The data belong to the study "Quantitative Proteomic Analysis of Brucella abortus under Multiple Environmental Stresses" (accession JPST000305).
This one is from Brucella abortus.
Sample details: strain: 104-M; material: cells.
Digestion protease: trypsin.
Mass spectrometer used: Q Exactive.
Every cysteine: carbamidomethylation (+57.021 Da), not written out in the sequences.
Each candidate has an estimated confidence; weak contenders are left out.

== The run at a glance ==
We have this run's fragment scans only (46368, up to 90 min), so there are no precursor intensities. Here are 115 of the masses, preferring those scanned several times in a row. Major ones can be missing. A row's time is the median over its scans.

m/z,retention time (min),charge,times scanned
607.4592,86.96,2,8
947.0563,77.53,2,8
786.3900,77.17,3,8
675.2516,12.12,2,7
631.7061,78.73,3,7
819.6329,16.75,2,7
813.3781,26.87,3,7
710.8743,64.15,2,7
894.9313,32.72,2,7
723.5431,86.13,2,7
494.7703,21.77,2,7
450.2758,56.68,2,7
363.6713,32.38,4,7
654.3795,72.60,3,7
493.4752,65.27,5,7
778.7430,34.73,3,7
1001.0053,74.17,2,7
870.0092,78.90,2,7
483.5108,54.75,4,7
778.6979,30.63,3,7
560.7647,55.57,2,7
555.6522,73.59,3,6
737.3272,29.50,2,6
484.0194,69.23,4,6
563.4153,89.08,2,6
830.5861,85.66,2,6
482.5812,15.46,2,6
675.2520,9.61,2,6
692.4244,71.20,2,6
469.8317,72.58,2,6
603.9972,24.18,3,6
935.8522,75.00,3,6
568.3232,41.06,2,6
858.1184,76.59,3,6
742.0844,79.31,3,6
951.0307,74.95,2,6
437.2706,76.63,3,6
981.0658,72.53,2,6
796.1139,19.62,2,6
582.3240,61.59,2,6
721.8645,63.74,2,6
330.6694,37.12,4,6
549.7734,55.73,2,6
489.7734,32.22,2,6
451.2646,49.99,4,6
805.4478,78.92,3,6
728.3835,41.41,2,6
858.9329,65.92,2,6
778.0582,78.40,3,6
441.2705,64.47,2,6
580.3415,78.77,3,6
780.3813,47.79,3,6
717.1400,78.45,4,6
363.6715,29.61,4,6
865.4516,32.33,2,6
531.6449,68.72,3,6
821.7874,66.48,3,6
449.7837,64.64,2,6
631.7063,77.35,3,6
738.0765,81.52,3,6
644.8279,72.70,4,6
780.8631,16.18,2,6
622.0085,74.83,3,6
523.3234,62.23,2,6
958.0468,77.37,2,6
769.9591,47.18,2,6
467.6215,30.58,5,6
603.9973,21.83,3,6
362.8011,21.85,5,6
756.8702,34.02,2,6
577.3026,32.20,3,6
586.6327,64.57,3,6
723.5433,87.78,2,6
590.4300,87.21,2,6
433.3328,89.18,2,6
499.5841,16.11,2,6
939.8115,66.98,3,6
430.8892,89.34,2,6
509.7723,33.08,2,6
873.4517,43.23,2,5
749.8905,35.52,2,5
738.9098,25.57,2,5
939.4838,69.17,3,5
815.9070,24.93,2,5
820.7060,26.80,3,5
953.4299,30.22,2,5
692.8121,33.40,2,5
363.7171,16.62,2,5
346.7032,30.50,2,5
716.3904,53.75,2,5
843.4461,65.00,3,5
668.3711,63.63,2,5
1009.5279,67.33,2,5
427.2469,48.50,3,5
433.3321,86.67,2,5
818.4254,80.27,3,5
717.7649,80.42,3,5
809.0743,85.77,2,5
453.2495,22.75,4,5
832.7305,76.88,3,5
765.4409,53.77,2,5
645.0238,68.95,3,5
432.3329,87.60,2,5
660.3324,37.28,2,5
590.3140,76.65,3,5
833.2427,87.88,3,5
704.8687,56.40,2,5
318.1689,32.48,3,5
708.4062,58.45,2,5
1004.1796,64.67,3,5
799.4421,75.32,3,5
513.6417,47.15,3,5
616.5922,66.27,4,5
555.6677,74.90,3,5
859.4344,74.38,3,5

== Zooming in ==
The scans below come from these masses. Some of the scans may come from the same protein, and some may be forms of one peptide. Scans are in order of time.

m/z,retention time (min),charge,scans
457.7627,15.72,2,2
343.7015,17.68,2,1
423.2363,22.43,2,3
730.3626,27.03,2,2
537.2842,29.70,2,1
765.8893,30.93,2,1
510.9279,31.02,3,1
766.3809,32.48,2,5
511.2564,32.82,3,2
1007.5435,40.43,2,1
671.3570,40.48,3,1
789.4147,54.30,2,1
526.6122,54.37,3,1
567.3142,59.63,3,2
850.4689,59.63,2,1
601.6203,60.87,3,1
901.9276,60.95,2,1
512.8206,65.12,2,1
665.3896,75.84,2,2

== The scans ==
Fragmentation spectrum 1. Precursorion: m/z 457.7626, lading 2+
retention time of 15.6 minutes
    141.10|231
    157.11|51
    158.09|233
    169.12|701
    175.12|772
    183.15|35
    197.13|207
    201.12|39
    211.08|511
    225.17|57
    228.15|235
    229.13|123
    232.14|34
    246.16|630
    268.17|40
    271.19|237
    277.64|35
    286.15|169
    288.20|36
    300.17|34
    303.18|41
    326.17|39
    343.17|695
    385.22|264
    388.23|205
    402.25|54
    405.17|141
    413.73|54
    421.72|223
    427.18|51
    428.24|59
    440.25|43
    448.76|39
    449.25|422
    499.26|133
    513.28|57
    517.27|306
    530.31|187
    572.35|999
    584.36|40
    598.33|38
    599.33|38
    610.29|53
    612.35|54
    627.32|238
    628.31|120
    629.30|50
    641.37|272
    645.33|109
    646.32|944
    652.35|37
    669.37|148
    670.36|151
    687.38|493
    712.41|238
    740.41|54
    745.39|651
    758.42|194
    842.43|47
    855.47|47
Sequence: ARN[+0.9840]GLVGAR
Chance of being right: 90%
Protein: UDP-N-acetylglucosamine 1-carboxyvinyltransferase (murA, Q57F97)
Peaks accounted for:
- 157.11: y1-H2O
- 158.09: y1-NH3
- 175.12: y1
- 228.15: b2
- 229.13: y2-NH3
- 246.16: y2
- 286.15: y3-NH3
- 303.18: y3
- 343.17: b3
- 385.22: y4-NH3
- 402.25: y4
- 413.73: y8-NH3^2
- 448.76: precursor-H2O^2
- 449.25: precursor-NH3^2
- 513.28: b5
- 572.35: y6
- 584.36: a6
- 612.35: b6
- 641.37: a7
- 652.35: b7-NH3
- 669.37: b7
- 687.38: y7
- 712.41: a8
- 740.41: b8

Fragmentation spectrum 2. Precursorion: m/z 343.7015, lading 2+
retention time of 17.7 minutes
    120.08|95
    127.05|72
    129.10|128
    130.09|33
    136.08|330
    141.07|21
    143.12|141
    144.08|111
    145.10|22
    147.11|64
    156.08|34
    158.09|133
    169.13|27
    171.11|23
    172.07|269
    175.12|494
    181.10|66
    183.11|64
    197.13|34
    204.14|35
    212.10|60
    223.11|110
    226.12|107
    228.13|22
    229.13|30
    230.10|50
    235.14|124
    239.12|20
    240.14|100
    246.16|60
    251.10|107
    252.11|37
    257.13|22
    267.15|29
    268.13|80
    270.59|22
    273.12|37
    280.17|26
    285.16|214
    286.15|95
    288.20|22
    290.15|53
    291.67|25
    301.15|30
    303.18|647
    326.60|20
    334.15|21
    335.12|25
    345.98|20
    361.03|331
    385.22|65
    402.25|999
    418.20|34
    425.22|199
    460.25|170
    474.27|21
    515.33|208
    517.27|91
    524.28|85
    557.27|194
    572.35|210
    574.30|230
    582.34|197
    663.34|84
Against scan 1, the neutral mass is about 228.12 Da lighter. The peaks in common include that scan's y1, y2, y3, y4 and y6. Moved by the same mass: that scan's b5 to 285.16 (b3 here).
Sequence: NGLVGAR
Chance of being right: 99%
Protein: UDP-N-acetylglucosamine 1-carboxyvinyltransferase (murA, Q57F97)
Peaks accounted for:
- 143.12: int. GL-CO
- 144.08: a2
- 158.09: y1-NH3
- 171.11: int. GL
- 172.07: b2
- 175.12: y1
- 228.13: int. VGA
- 229.13: y2-NH3
- 246.16: y2
- 267.15: b3-H2O
- 268.13: b3-NH3
- 285.16: b3
- 286.15: y3-NH3
- 303.18: y3
- 385.22: y4-NH3
- 402.25: y4
- 515.33: y5
- 572.35: y6

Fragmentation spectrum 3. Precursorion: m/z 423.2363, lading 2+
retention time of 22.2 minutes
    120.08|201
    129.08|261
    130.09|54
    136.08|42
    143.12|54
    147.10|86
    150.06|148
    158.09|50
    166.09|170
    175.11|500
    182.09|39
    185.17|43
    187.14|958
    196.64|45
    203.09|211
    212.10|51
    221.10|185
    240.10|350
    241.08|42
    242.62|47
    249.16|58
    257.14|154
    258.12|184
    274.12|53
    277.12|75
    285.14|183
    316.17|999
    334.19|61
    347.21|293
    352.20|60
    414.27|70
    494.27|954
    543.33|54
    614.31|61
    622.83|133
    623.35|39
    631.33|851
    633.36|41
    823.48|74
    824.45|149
Sequence: TIHFTAR
Chance of being right: 90%
Protein: UDP-N-acetylglucosamine 1-carboxyvinyltransferase (murA, Q57F97)
Peaks accounted for:
- 120.08: immonium F
- 158.09: y1-NH3
- 187.14: a2
- 257.14: int. HF-CO
- 285.14: int. HF
- 316.17: y5^2
- 334.19: b3-H2O
- 347.21: y3
- 352.20: b3
- 494.27: y4
- 614.31: y5-NH3
- 631.33: y5

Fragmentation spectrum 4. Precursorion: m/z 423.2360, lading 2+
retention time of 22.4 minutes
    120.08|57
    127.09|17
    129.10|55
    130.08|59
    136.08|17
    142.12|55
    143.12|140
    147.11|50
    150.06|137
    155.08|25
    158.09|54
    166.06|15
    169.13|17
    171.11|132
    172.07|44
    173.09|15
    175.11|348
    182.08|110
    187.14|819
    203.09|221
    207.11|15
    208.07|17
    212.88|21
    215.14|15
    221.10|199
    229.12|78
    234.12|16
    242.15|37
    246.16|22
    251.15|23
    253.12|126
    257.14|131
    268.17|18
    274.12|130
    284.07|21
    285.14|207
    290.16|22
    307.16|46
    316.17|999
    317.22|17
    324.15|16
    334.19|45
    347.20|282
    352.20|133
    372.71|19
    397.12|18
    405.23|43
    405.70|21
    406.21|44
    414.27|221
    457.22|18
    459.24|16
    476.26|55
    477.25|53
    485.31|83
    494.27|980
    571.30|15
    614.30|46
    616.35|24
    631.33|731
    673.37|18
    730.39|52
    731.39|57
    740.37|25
The same precursor as scan 3 and at about the same time. The peaks in common include that scan's b3, y3, y4, y5 and y5^2.
Sequence: TIHFTAR
Chance of being right: 99%
Protein: UDP-N-acetylglucosamine 1-carboxyvinyltransferase (murA, Q57F97)
Peaks accounted for:
- 120.08: immonium F
- 155.08: int. TA-H2O
- 158.09: y1-NH3
- 173.09: int. TA
- 187.14: a2
- 215.14: b2
- 246.16: y2
- 251.15: int. IH
- 257.14: int. HF-CO
- 285.14: int. HF
- 307.16: y5-H2O^2
- 316.17: y5^2
- 334.19: b3-H2O
- 347.20: y3
- 352.20: b3
- 372.71: y6^2
- 457.22: int. HFTA
- 476.26: y4-H2O
- 477.25: y4-NH3
- 494.27: y4
- 614.30: y5-NH3
- 631.33: y5

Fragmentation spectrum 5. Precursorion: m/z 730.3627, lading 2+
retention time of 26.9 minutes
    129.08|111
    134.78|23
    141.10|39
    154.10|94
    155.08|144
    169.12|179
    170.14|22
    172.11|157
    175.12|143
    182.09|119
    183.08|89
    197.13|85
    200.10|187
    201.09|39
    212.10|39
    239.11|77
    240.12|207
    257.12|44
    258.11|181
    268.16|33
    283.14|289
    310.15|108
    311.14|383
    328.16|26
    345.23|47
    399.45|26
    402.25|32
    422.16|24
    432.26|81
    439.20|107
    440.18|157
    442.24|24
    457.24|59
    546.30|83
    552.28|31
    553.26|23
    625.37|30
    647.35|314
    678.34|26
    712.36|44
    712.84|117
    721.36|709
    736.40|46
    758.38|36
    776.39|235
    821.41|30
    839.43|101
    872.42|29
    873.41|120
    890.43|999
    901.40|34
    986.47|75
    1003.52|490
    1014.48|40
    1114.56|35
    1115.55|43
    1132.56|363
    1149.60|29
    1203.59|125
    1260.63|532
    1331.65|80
Sequence: QAGAEINETNSGLR
Chance of being right: 99%
Protein: UDP-N-acetylglucosamine 1-carboxyvinyltransferase (murA, Q57F97)
Peaks accounted for:
- 172.11: a2
- 175.12: y1
- 182.09: b2-H2O
- 183.08: b2-NH3
- 200.10: b2
- 201.09: int. AE
- 239.11: b3-H2O
- 257.12: b3
- 258.11: int. GAE
- 310.15: b4-H2O
- 311.14: b4-NH3
- 328.16: b4
- 345.23: y3
- 432.26: y4
- 439.20: b5-H2O
- 440.18: b5-NH3
- 546.30: y5
- 552.28: b6-H2O
- 553.26: b6-NH3
- 647.35: y6
- 721.36: precursor-H2O^2
- 758.38: y7-H2O
- 776.39: y7
- 872.42: y8-H2O
- 873.41: y8-NH3
- 890.43: y8
- 1003.52: y9
- 1114.56: y10-H2O
- 1115.55: y10-NH3
- 1132.56: y10
- 1203.59: y11
- 1260.63: y12
- 1331.65: y13

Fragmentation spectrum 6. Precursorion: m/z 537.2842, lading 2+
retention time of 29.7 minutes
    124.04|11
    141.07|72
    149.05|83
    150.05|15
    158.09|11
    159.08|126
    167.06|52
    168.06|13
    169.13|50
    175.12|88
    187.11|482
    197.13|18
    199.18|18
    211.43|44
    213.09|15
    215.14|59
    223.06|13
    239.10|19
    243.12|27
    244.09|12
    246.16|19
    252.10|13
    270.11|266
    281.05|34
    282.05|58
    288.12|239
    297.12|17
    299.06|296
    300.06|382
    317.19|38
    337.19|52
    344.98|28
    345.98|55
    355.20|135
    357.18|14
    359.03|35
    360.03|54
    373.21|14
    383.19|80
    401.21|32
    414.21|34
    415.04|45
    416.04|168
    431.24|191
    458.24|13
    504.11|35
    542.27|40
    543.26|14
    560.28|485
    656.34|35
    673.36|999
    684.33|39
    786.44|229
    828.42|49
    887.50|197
Sequence: GETIIENAAR
Chance of being right: 99%
Protein: UDP-N-acetylglucosamine 1-carboxyvinyltransferase (murA, Q57F97)
Peaks accounted for:
- 158.09: y1-NH3
- 159.08: a2
- 175.12: y1
- 197.13: int. TI-H2O
- 215.14: int. TI
- 244.09: int. EN
- 246.16: y2
- 270.11: b3-H2O
- 288.12: b3
- 317.19: y3
- 337.19: y6^2
- 357.18: int. IEN
- 373.21: a4
- 383.19: b4-H2O
- 401.21: b4
- 414.21: y4-NH3
- 431.24: y4
- 542.27: y5-H2O
- 560.28: y5
- 656.34: y6-NH3
- 673.36: y6
- 786.44: y7
- 828.42: b8
- 887.50: y8

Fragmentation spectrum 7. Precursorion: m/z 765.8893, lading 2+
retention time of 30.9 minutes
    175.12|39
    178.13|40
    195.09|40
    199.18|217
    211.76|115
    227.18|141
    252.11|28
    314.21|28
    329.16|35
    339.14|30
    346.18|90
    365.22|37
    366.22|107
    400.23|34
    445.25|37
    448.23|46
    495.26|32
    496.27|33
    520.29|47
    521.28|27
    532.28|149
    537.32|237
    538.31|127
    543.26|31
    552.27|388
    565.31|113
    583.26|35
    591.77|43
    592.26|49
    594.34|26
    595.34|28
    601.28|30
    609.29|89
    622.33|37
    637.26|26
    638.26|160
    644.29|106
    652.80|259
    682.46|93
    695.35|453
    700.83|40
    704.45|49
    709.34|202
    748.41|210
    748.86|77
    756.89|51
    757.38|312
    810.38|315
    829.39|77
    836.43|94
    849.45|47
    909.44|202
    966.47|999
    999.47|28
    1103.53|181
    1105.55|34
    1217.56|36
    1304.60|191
Sequence: ILSNHGVDYSVNGR
Chance of being right: 99%
Protein: UDP-N-acetylglucosamine 1-carboxyvinyltransferase (murA, Q57F97)
Peaks accounted for:
- 175.12: y1
- 195.09: int. HG
- 199.18: a2
- 227.18: b2
- 252.11: int. NH
- 314.21: b3
- 329.16: y3-NH3
- 346.18: y3
- 445.25: y4
- 532.28: y5
- 537.32: a5
- 543.26: y10-H2O^2
- 552.27: y10^2
- 565.31: b5
- 594.34: a6
- 609.29: y11^2
- 622.33: b6
- 644.29: y12-NH3^2
- 652.80: y12^2
- 695.35: y6
- 700.83: y13-NH3^2
- 709.34: y13^2
- 756.89: precursor-H2O^2
- 757.38: precursor-NH3^2
- 810.38: y7
- 836.43: b8
- 909.44: y8
- 966.47: y9
- 1103.53: y10
- 1217.56: y11
- 1304.60: y12

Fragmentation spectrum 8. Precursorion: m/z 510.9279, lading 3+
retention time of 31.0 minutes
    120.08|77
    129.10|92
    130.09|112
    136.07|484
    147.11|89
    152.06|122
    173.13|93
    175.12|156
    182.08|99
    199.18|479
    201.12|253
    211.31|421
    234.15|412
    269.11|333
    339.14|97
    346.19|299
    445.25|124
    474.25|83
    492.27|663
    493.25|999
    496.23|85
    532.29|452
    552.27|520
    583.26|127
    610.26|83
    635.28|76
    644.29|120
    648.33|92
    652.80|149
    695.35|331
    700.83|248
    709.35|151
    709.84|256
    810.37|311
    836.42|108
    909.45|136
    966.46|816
The same neutral mass as scan 7, in a different charge state and at about the same time. Shared peaks include that scan's y5, y6, y7, y8, y9, y10^2, y12^2 and y13^2.
Sequence: ILSNHGVDYSVNGR
Chance of being right: 99%
Protein: UDP-N-acetylglucosamine 1-carboxyvinyltransferase (murA, Q57F97)
Peaks accounted for:
- 136.07: immonium Y
- 173.13: int. LS-CO
- 175.12: y1
- 199.18: a2
- 201.12: int. LS
- 339.14: int. SNH
- 346.19: y3
- 445.25: y4
- 532.29: y5
- 552.27: y10^2
- 644.29: y12-NH3^2
- 652.80: y12^2
- 695.35: y6
- 700.83: y13-NH3^2
- 709.35: y13^2
- 709.84: y13^2+i
- 810.37: y7
- 836.42: b8
- 909.45: y8
- 966.46: y9

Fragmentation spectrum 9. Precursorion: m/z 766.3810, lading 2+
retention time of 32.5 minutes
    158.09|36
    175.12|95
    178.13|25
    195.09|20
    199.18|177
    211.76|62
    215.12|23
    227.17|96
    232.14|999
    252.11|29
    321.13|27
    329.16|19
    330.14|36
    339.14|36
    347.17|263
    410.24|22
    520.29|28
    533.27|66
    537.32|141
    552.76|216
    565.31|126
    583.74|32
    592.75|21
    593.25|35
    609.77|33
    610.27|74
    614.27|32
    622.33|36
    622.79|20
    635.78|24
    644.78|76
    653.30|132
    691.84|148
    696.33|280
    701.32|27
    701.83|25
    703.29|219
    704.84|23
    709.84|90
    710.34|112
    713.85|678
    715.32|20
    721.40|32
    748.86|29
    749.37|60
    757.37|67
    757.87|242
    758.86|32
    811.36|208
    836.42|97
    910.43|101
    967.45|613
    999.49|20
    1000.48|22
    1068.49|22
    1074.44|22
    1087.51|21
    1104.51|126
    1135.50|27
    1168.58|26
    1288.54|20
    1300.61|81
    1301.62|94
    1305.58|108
Against scan 7, the neutral mass is about 0.98 Da heavier. The peaks in common include that scan's b2, b5, b6, b8 and y1. Moved by the same mass: that scan's y3 to 347.17, y5 to 533.27, y6 to 696.33, y7 to 811.36, y8 to 910.43.
Sequence: ILSNHGVDYSVN[+0.9840]GR
Chance of being right: 99%
Protein: UDP-N-acetylglucosamine 1-carboxyvinyltransferase (murA, Q57F97)
Peaks accounted for:
- 158.09: y1-NH3
- 175.12: y1
- 195.09: int. HG
- 199.18: a2
- 215.12: y2-NH3
- 227.17: b2
- 232.14: y2
- 252.11: int. NH
- 321.13: int. SNH-H2O
- 329.16: y3-H2O
- 330.14: y3-NH3
- 339.14: int. SNH
- 347.17: y3
- 410.24: b4-H2O
- 533.27: y5
- 537.32: a5
- 552.76: y10^2
- 565.31: b5
- 609.77: y11^2
- 622.33: b6
- 644.78: y12-NH3^2
- 653.30: y12^2
- 696.33: y6
- 701.32: y13-NH3^2
- 709.84: y13^2
- 710.34: y13^2+i
- 721.40: b7
- 757.37: precursor-H2O^2
- 757.87: precursor-NH3^2
- 811.36: y7
- 836.42: b8
- 910.43: y8
- 967.45: y9
- 999.49: b9
- 1000.48: b9+i
- 1104.51: y10
- 1288.54: y12-NH3
- 1300.61: b12
- 1301.62: b12+i
- 1305.58: y12

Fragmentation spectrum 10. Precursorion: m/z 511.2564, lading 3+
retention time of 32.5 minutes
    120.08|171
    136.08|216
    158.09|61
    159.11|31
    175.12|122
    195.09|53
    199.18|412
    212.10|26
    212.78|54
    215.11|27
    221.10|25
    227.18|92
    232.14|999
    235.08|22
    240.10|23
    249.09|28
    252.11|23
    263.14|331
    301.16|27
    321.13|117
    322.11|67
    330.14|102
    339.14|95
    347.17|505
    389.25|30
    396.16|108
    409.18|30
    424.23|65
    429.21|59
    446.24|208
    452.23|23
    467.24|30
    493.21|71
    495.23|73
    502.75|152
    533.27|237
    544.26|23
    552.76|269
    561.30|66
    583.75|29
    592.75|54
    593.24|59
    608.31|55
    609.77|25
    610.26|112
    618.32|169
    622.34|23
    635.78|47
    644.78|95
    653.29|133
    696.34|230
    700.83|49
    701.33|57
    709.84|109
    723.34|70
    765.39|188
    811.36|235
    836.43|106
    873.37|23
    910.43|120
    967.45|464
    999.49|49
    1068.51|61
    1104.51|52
The same neutral mass as scan 9, in a different charge state and at about the same time. Recurring here: scan 9's y7, y8, y9, y10, y10^2, y11^2, y12^2 and y13^2.
Sequence: ILSNHGVDYSVN[+0.9840]GR
Chance of being right: 99%
Protein: UDP-N-acetylglucosamine 1-carboxyvinyltransferase (murA, Q57F97)
Peaks accounted for:
- 136.08: immonium Y
- 158.09: y1-NH3
- 175.12: y1
- 195.09: int. HG
- 199.18: a2
- 215.11: y2-NH3
- 227.18: b2
- 232.14: y2
- 252.11: int. NH
- 321.13: int. SNH-H2O
- 330.14: y3-NH3
- 339.14: int. SNH
- 347.17: y3
- 396.16: int. SNHG
- 409.18: int. HGVD
- 429.21: y4-NH3
- 446.24: y4
- 452.23: int. LSNH
- 533.27: y5
- 552.76: y10^2
- 609.77: y11^2
- 622.34: b6
- 644.78: y12-NH3^2
- 653.29: y12^2
- 696.34: y6
- 700.83: y13-H2O^2
- 701.33: y13-NH3^2
- 709.84: y13^2
- 811.36: y7
- 836.43: b8
- 910.43: y8
- 967.45: y9
- 999.49: b9
- 1068.51: b10-H2O
- 1104.51: y10

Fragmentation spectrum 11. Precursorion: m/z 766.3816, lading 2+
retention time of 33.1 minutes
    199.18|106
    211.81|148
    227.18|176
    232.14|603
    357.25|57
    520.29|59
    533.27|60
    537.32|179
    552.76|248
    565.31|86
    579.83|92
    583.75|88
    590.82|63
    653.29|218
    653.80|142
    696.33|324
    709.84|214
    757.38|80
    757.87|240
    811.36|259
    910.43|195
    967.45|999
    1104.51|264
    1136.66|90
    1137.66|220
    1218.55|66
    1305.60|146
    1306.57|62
Same precursor as scan 9. The peaks in common include that scan's y6, y7, y8, y9, y10, y10^2, y12^2 and y13^2.
Sequence: ILSNHGVDYSVN[+0.9840]GR
Chance of being right: 99%
Protein: UDP-N-acetylglucosamine 1-carboxyvinyltransferase (murA, Q57F97)
Peaks accounted for:
- 199.18: a2
- 227.18: b2
- 232.14: y2
- 533.27: y5
- 537.32: a5
- 552.76: y10^2
- 565.31: b5
- 653.29: y12^2
- 696.33: y6
- 709.84: y13^2
- 757.38: precursor-H2O^2
- 757.87: precursor-NH3^2
- 811.36: y7
- 910.43: y8
- 967.45: y9
- 1104.51: y10
- 1218.55: y11

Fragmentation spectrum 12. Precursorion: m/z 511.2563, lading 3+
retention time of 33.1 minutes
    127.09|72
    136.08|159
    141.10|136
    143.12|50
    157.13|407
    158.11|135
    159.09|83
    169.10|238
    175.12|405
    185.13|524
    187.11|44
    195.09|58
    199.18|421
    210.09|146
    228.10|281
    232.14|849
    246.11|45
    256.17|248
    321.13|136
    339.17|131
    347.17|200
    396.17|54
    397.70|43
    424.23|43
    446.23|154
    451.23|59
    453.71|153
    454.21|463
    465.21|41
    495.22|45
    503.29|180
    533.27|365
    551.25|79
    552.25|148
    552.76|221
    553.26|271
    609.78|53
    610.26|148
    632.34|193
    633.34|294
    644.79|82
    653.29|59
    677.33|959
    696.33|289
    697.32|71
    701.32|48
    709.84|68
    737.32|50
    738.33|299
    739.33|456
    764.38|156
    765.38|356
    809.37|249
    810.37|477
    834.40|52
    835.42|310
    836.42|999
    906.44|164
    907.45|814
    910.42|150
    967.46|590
The same precursor as scan 10. Shared peaks include that scan's y5, y6, y8, y9, y10^2, y11^2, y12^2 and y13^2.
Sequence: ILSNHGVDYSVN[+0.9840]GR
Chance of being right: 99%
Protein: UDP-N-acetylglucosamine 1-carboxyvinyltransferase (murA, Q57F97)
Peaks accounted for:
- 136.08: immonium Y
- 175.12: y1
- 199.18: a2
- 232.14: y2
- 347.17: y3
- 396.17: int. SNHG
- 446.23: y4
- 533.27: y5
- 552.76: y10^2
- 553.26: y10^2+i
- 609.78: y11^2
- 644.79: y12-NH3^2
- 653.29: y12^2
- 696.33: y6
- 701.32: y13-NH3^2
- 709.84: y13^2
- 836.42: b8
- 910.42: y8
- 967.46: y9

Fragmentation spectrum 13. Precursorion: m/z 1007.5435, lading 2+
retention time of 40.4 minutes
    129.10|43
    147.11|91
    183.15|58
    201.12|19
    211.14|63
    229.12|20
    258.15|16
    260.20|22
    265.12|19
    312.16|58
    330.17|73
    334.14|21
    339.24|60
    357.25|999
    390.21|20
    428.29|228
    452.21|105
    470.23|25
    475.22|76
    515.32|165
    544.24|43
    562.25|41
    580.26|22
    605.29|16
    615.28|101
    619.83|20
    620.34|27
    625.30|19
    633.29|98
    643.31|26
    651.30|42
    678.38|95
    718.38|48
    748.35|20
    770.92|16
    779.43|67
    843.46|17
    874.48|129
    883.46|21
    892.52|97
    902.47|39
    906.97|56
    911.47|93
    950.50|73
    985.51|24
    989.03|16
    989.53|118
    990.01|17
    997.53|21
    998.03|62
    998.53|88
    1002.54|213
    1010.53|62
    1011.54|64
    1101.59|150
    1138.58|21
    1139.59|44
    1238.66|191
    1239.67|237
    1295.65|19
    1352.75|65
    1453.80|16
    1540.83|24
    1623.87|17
Sequence: ISGAGSSTIHVQGVTNLSGAR at M+2
Chance of being right: 90%
Protein: UDP-N-acetylglucosamine 1-carboxyvinyltransferase (murA, Q57F97)
Peaks accounted for:
- 201.12: b2
- 258.15: b3
- 390.21: y4
- 619.83: y12^2
- 643.31: b8-H2O
- 718.38: y7
- 874.48: y9
- 883.46: a10
- 911.47: b10
- 985.51: y10-NH3
- 997.53: precursor-H2O^2
- 998.03: precursor-NH3^2
- 998.53: precursor-NH3^2+i
- 1002.54: y10
- 1010.53: b11
- 1011.54: b11+i
- 1101.59: y11
- 1138.58: b12
- 1139.59: b12+i
- 1238.66: y12
- 1239.67: y12+i

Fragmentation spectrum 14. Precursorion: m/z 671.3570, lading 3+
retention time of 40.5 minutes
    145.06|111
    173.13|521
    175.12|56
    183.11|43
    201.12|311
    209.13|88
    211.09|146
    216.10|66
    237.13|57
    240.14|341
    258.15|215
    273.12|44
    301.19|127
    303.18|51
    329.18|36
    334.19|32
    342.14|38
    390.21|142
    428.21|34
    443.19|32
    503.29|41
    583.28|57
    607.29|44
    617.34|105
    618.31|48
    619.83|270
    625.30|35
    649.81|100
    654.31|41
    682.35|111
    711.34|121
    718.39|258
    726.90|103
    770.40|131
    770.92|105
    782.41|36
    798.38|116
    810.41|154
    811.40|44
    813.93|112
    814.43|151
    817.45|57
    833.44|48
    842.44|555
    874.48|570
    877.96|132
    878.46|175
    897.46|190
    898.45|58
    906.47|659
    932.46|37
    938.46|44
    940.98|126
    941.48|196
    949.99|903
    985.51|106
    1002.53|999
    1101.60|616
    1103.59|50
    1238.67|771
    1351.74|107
Sequence: ISGAGSSTIHVQGVTNLSGAR
Chance of being right: 99%
Protein: UDP-N-acetylglucosamine 1-carboxyvinyltransferase (murA, Q57F97)
Peaks accounted for:
- 145.06: int. SG
- 173.13: a2
- 175.12: y1
- 183.11: b2-H2O
- 201.12: b2
- 216.10: int. TN
- 237.13: int. HV
- 240.14: b3-H2O
- 258.15: b3
- 273.12: int. SGAG
- 301.19: a4
- 303.18: y3
- 329.18: b4
- 390.21: y4
- 503.29: y5
- 617.34: y6
- 619.83: y12^2
- 718.39: y7
- 726.90: y14^2
- 813.93: y16^2
- 814.43: y16^2+i
- 817.45: y8
- 833.44: y17-H2O^2
- 842.44: y17^2
- 874.48: y9
- 877.96: y18^2
- 878.46: y18^2+i
- 897.46: y19-H2O^2
- 906.47: y19^2
- 940.98: y20-H2O^2
- 941.48: y20-NH3^2
- 949.99: y20^2
- 985.51: y10-NH3
- 1002.53: y10
- 1101.60: y11
- 1238.67: y12
- 1351.74: y13

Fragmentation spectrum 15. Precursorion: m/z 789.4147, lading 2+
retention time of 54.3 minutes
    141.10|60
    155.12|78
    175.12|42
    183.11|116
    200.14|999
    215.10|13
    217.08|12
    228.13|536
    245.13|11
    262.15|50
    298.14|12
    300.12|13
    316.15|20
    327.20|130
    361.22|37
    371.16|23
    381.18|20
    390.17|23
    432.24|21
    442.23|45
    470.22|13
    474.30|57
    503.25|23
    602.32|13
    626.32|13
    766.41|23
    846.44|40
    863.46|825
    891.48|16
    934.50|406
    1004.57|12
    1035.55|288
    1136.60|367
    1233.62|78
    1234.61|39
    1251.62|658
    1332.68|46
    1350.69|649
Sequence: NIVDTTAPYELVSR
Chance of being right: 99%
Protein: UDP-N-acetylglucosamine 1-carboxyvinyltransferase (murA, Q57F97)
Peaks accounted for:
- 175.12: y1
- 200.14: a2
- 215.10: int. VD
- 217.08: int. DT
- 228.13: b2
- 245.13: y2-NH3
- 262.15: y2
- 298.14: int. VDT-H2O
- 316.15: int. VDT
- 327.20: b3
- 361.22: y3
- 390.17: int. PYE
- 432.24: y7^2
- 442.23: b4
- 474.30: y4
- 503.25: int. PYEL
- 602.32: int. PYELV
- 766.41: y6
- 846.44: y7-NH3
- 863.46: y7
- 934.50: y8
- 1035.55: y9
- 1136.60: y10
- 1233.62: y11-H2O
- 1234.61: y11-NH3
- 1251.62: y11
- 1332.68: y12-H2O
- 1350.69: y12

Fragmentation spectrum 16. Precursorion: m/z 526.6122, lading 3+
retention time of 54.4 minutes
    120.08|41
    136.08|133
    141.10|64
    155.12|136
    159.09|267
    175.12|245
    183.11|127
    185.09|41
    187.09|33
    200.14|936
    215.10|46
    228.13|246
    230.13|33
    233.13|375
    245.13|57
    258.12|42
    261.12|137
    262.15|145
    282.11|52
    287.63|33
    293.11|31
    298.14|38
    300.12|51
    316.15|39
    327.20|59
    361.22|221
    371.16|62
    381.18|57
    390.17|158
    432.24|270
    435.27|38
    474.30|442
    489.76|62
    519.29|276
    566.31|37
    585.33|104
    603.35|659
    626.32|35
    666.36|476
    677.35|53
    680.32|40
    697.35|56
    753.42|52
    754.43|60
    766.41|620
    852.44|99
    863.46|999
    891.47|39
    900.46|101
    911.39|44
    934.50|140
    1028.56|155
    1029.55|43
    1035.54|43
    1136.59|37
The same neutral mass as scan 15, in a different charge state and at about the same time. The peaks in common include that scan's y3, y4, y6, y7, y7^2, y8, y9 and y10.
Sequence: NIVDTTAPYELVSR
Chance of being right: 99%
Protein: UDP-N-acetylglucosamine 1-carboxyvinyltransferase (murA, Q57F97)
Peaks accounted for:
- 136.08: immonium Y
- 175.12: y1
- 200.14: a2
- 215.10: int. VD
- 228.13: b2
- 233.13: int. PY-CO
- 245.13: y2-NH3
- 261.12: int. PY
- 262.15: y2
- 293.11: int. YE
- 298.14: int. VDT-H2O
- 316.15: int. VDT
- 327.20: b3
- 361.22: y3
- 390.17: int. PYE
- 432.24: y7^2
- 474.30: y4
- 585.33: y5-H2O
- 603.35: y5
- 626.32: y11^2
- 697.35: b7-H2O
- 766.41: y6
- 863.46: y7
- 934.50: y8
- 1035.54: y9
- 1136.59: y10

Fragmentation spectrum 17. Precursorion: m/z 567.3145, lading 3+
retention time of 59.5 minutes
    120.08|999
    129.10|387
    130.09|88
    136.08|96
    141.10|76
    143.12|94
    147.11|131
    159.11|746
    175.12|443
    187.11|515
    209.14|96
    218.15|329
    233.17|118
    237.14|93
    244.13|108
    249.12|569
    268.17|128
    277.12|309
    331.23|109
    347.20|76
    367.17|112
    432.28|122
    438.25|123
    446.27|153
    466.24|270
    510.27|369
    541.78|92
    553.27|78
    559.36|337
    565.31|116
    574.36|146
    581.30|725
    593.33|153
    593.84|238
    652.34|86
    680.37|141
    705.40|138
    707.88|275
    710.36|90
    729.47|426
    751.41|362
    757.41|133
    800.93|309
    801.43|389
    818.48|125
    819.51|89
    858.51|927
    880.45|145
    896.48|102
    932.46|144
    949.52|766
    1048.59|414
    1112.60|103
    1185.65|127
Sequence: VSVGATHVMLMAATLAK
Chance of being right: 99%
Protein: UDP-N-acetylglucosamine 1-carboxyvinyltransferase (murA, Q57F97)
Peaks accounted for:
- 129.10: y1-H2O
- 130.09: y1-NH3
- 147.11: y1
- 159.11: a2
- 187.11: b2
- 218.15: y2
- 244.13: int. SVG
- 268.17: b3-H2O
- 331.23: y3
- 367.17: int. GATH
- 432.28: y4
- 574.36: y6
- 593.33: y11^2
- 652.34: b7
- 705.40: y7
- 707.88: y14^2
- 751.41: b8
- 757.41: y15^2
- 800.93: y16^2
- 801.43: y16^2+i
- 818.48: y8
- 949.52: y9
- 1048.59: y10
- 1185.65: y11
Probably mixed in: FEEGLLASLR (2+, m/z 567.81): y1 175.12, b2 277.12, y4 446.27, y5 559.36, y7 729.47, y8 858.51

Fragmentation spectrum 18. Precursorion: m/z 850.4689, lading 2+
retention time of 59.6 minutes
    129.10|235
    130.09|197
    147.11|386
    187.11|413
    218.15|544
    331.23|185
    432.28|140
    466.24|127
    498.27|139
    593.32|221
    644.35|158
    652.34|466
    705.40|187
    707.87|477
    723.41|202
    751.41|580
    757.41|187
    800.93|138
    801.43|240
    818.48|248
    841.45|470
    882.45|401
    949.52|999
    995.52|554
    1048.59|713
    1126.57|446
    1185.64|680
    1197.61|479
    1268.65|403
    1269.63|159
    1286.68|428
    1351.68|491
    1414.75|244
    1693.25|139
The same neutral mass as scan 17, in a different charge state and at about the same time. Recurring here: that scan's y8, y9, y10, y11, y11^2, y14^2, y15^2 and y16^2.
Sequence: VSVGATHVMLMAATLAK
Chance of being right: 99%
Protein: UDP-N-acetylglucosamine 1-carboxyvinyltransferase (murA, Q57F97)
Peaks accounted for:
- 129.10: y1-H2O
- 130.09: y1-NH3
- 147.11: y1
- 187.11: b2
- 218.15: y2
- 331.23: y3
- 432.28: y4
- 498.27: b10^2
- 593.32: y11^2
- 652.34: b7
- 705.40: y7
- 707.87: y14^2
- 723.41: a8
- 751.41: b8
- 757.41: y15^2
- 800.93: y16^2
- 801.43: y16^2+i
- 818.48: y8
- 841.45: precursor-H2O^2
- 882.45: b9
- 949.52: y9
- 995.52: b10
- 1048.59: y10
- 1126.57: b11
- 1185.64: y11
- 1197.61: b12
- 1268.65: b13
- 1286.68: y12
- 1351.68: b14-H2O
- 1414.75: y14

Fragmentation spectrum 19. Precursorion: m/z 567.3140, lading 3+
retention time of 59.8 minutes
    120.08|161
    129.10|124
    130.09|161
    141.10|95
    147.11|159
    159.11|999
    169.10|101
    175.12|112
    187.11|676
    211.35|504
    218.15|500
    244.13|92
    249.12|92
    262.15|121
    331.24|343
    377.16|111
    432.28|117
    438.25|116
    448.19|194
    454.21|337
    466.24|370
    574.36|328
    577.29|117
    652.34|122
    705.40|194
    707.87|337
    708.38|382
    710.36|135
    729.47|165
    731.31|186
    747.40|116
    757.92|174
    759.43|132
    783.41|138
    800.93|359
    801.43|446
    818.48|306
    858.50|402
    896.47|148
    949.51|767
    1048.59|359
Same precursor as scan 17 and at about the same time. Shared peaks include that scan's y4, y6, y7, y8, y9, y10, y14^2 and y16^2.
Sequence: VSVGATHVMLMAATLAK
Chance of being right: 99%
Protein: UDP-N-acetylglucosamine 1-carboxyvinyltransferase (murA, Q57F97)
Peaks accounted for:
- 129.10: y1-H2O
- 130.09: y1-NH3
- 147.11: y1
- 159.11: a2
- 169.10: b2-H2O
- 187.11: b2
- 218.15: y2
- 244.13: int. SVG
- 331.24: y3
- 432.28: y4
- 574.36: y6
- 652.34: b7
- 705.40: y7
- 707.87: y14^2
- 708.38: y14^2+i
- 800.93: y16^2
- 801.43: y16^2+i
- 818.48: y8
- 949.51: y9
- 1048.59: y10

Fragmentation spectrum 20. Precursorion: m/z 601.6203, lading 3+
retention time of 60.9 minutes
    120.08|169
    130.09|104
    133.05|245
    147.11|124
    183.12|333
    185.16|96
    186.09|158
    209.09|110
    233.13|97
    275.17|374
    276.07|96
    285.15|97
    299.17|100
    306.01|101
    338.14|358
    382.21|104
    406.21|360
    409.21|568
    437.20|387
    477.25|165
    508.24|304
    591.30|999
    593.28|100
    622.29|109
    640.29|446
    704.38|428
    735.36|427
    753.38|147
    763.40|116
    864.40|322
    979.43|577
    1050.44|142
Sequence: EPEVANLADCLNAMGAK
Chance of being right: 99%
Protein: UDP-N-acetylglucosamine 1-carboxyvinyltransferase (murA, Q57F97)
Peaks accounted for:
- 130.09: y1-NH3
- 147.11: y1
- 186.09: int. AN
- 209.09: b2-H2O
- 275.17: y3
- 276.07: int. DC
- 285.15: int. VAN
- 338.14: b3-H2O
- 406.21: y4
- 437.20: b4-H2O
- 477.25: y5
- 508.24: b5-H2O
- 591.30: y6
- 622.29: b6-H2O
- 640.29: b6
- 704.38: y7
- 735.36: b7-H2O
- 753.38: b7
- 864.40: y8
- 979.43: y9

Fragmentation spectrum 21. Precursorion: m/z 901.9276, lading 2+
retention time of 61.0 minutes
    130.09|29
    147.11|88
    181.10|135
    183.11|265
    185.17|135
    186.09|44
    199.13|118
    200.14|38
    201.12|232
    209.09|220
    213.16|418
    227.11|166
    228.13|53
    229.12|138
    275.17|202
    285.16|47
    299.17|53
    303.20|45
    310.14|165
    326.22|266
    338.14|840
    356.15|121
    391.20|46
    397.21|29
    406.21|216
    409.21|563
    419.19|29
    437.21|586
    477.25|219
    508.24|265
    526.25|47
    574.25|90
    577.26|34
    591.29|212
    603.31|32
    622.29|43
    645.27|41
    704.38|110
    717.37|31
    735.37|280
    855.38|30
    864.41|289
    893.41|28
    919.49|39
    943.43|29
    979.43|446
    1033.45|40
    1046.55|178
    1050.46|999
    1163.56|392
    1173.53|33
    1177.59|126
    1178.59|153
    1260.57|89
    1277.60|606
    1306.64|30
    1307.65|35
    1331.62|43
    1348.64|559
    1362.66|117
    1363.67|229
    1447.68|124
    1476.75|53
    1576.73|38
The same neutral mass as scan 20, in a different charge state and at about the same time. Recurring here: scan 20's y1, y3, y4, y5, y6, y7, y8 and y9.
Sequence: EPEVANLADCLNAMGAK
Chance of being right: 99%
Protein: UDP-N-acetylglucosamine 1-carboxyvinyltransferase (murA, Q57F97)
Peaks accounted for:
- 130.09: y1-NH3
- 147.11: y1
- 186.09: int. AN
- 200.14: y2-H2O
- 201.12: y2-NH3
- 209.09: b2-H2O
- 228.13: int. NL
- 229.12: int. EV
- 275.17: y3
- 285.16: int. VAN
- 299.17: int. ANL
- 338.14: b3-H2O
- 356.15: b3
- 397.21: int. PEVA
- 406.21: y4
- 437.21: b4-H2O
- 477.25: y5
- 508.24: b5-H2O
- 526.25: b5
- 591.29: y6
- 622.29: b6-H2O
- 704.38: y7
- 735.37: b7-H2O
- 864.41: y8
- 893.41: precursor-NH3^2
- 979.43: y9
- 1033.45: y10-NH3
- 1050.46: y10
- 1163.56: y11
- 1260.57: y12-NH3
- 1277.60: y12
- 1331.62: y13-NH3
- 1348.64: y13
- 1576.73: y15

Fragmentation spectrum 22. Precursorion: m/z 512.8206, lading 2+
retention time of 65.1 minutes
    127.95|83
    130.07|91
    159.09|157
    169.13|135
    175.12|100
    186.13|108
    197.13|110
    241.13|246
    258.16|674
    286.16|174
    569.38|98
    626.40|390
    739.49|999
Sequence: WVIGPLLAR
Chance of being right: 99%
Protein: UDP-N-acetylglucosamine 1-carboxyvinyltransferase (murA, Q57F97)
Peaks accounted for:
- 159.09: immonium W
- 175.12: y1
- 258.16: a2
- 286.16: b2
- 569.38: y5
- 626.40: y6
- 739.49: y7

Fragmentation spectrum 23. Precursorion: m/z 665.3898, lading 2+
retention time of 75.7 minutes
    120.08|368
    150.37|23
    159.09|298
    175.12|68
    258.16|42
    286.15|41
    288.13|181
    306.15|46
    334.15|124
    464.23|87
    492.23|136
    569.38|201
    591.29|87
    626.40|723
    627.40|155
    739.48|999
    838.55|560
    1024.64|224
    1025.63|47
Relative to scan 22, this peptide measures about 305.14 Da heavier. Recurring here: scan 22's y1, y5, y6 and y7. Shifted by that mass: that scan's b2 to 591.29 (b5 here).
Sequence: ASFWVIGPLLAR
Chance of being right: 99%
Protein: UDP-N-acetylglucosamine 1-carboxyvinyltransferase (murA, Q57F97)
Peaks accounted for:
- 120.08: immonium F
- 159.09: immonium W
- 175.12: y1
- 258.16: int. WV-CO
- 286.15: int. WV
- 288.13: b3-H2O
- 334.15: int. FW
- 464.23: a4
- 492.23: b4
- 569.38: y5
- 591.29: b5
- 626.40: y6
- 739.48: y7
- 838.55: y8
- 1024.64: y9

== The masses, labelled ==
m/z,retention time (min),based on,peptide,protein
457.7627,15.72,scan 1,ARN[+0.9840]GLVGAR,murA
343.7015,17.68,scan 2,NGLVGAR,murA
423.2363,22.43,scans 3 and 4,TIHFTAR,murA
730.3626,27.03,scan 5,QAGAEINETNSGLR,murA
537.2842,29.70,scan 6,GETIIENAAR,murA
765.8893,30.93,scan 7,ILSNHGVDYSVNGR,murA
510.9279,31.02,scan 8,ILSNHGVDYSVNGR,murA
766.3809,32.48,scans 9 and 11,ILSNHGVDYSVN[+0.9840]GR,murA
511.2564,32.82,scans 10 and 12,ILSNHGVDYSVN[+0.9840]GR,murA
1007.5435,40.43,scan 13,ISGAGSSTIHVQGVTNLSGAR at M+2,murA
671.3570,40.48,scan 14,ISGAGSSTIHVQGVTNLSGAR,murA
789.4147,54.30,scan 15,NIVDTTAPYELVSR,murA
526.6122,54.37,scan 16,NIVDTTAPYELVSR,murA
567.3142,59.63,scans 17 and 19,VSVGATHVMLMAATLAK,murA
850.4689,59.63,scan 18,VSVGATHVMLMAATLAK,murA
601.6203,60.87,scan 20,EPEVANLADCLNAMGAK,murA
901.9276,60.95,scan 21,EPEVANLADCLNAMGAK,murA
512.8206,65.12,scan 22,WVIGPLLAR,murA
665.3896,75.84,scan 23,ASFWVIGPLLAR,murA

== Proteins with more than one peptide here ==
- Scans 1, 2, 3, 4, 5, 6, 7, 8, 9, 10, 11, 12, 13, 14, 15, 16, 17, 18, 19, 20, 21, 22 and 23: 12 peptides of UDP-N-acetylglucosamine 1-carboxyvinyltransferase (murA, Q57F97). These scans cover residues 56-69, 80-100, 103-114, 158-166, 172-236 and 279-292 of its 429 residues.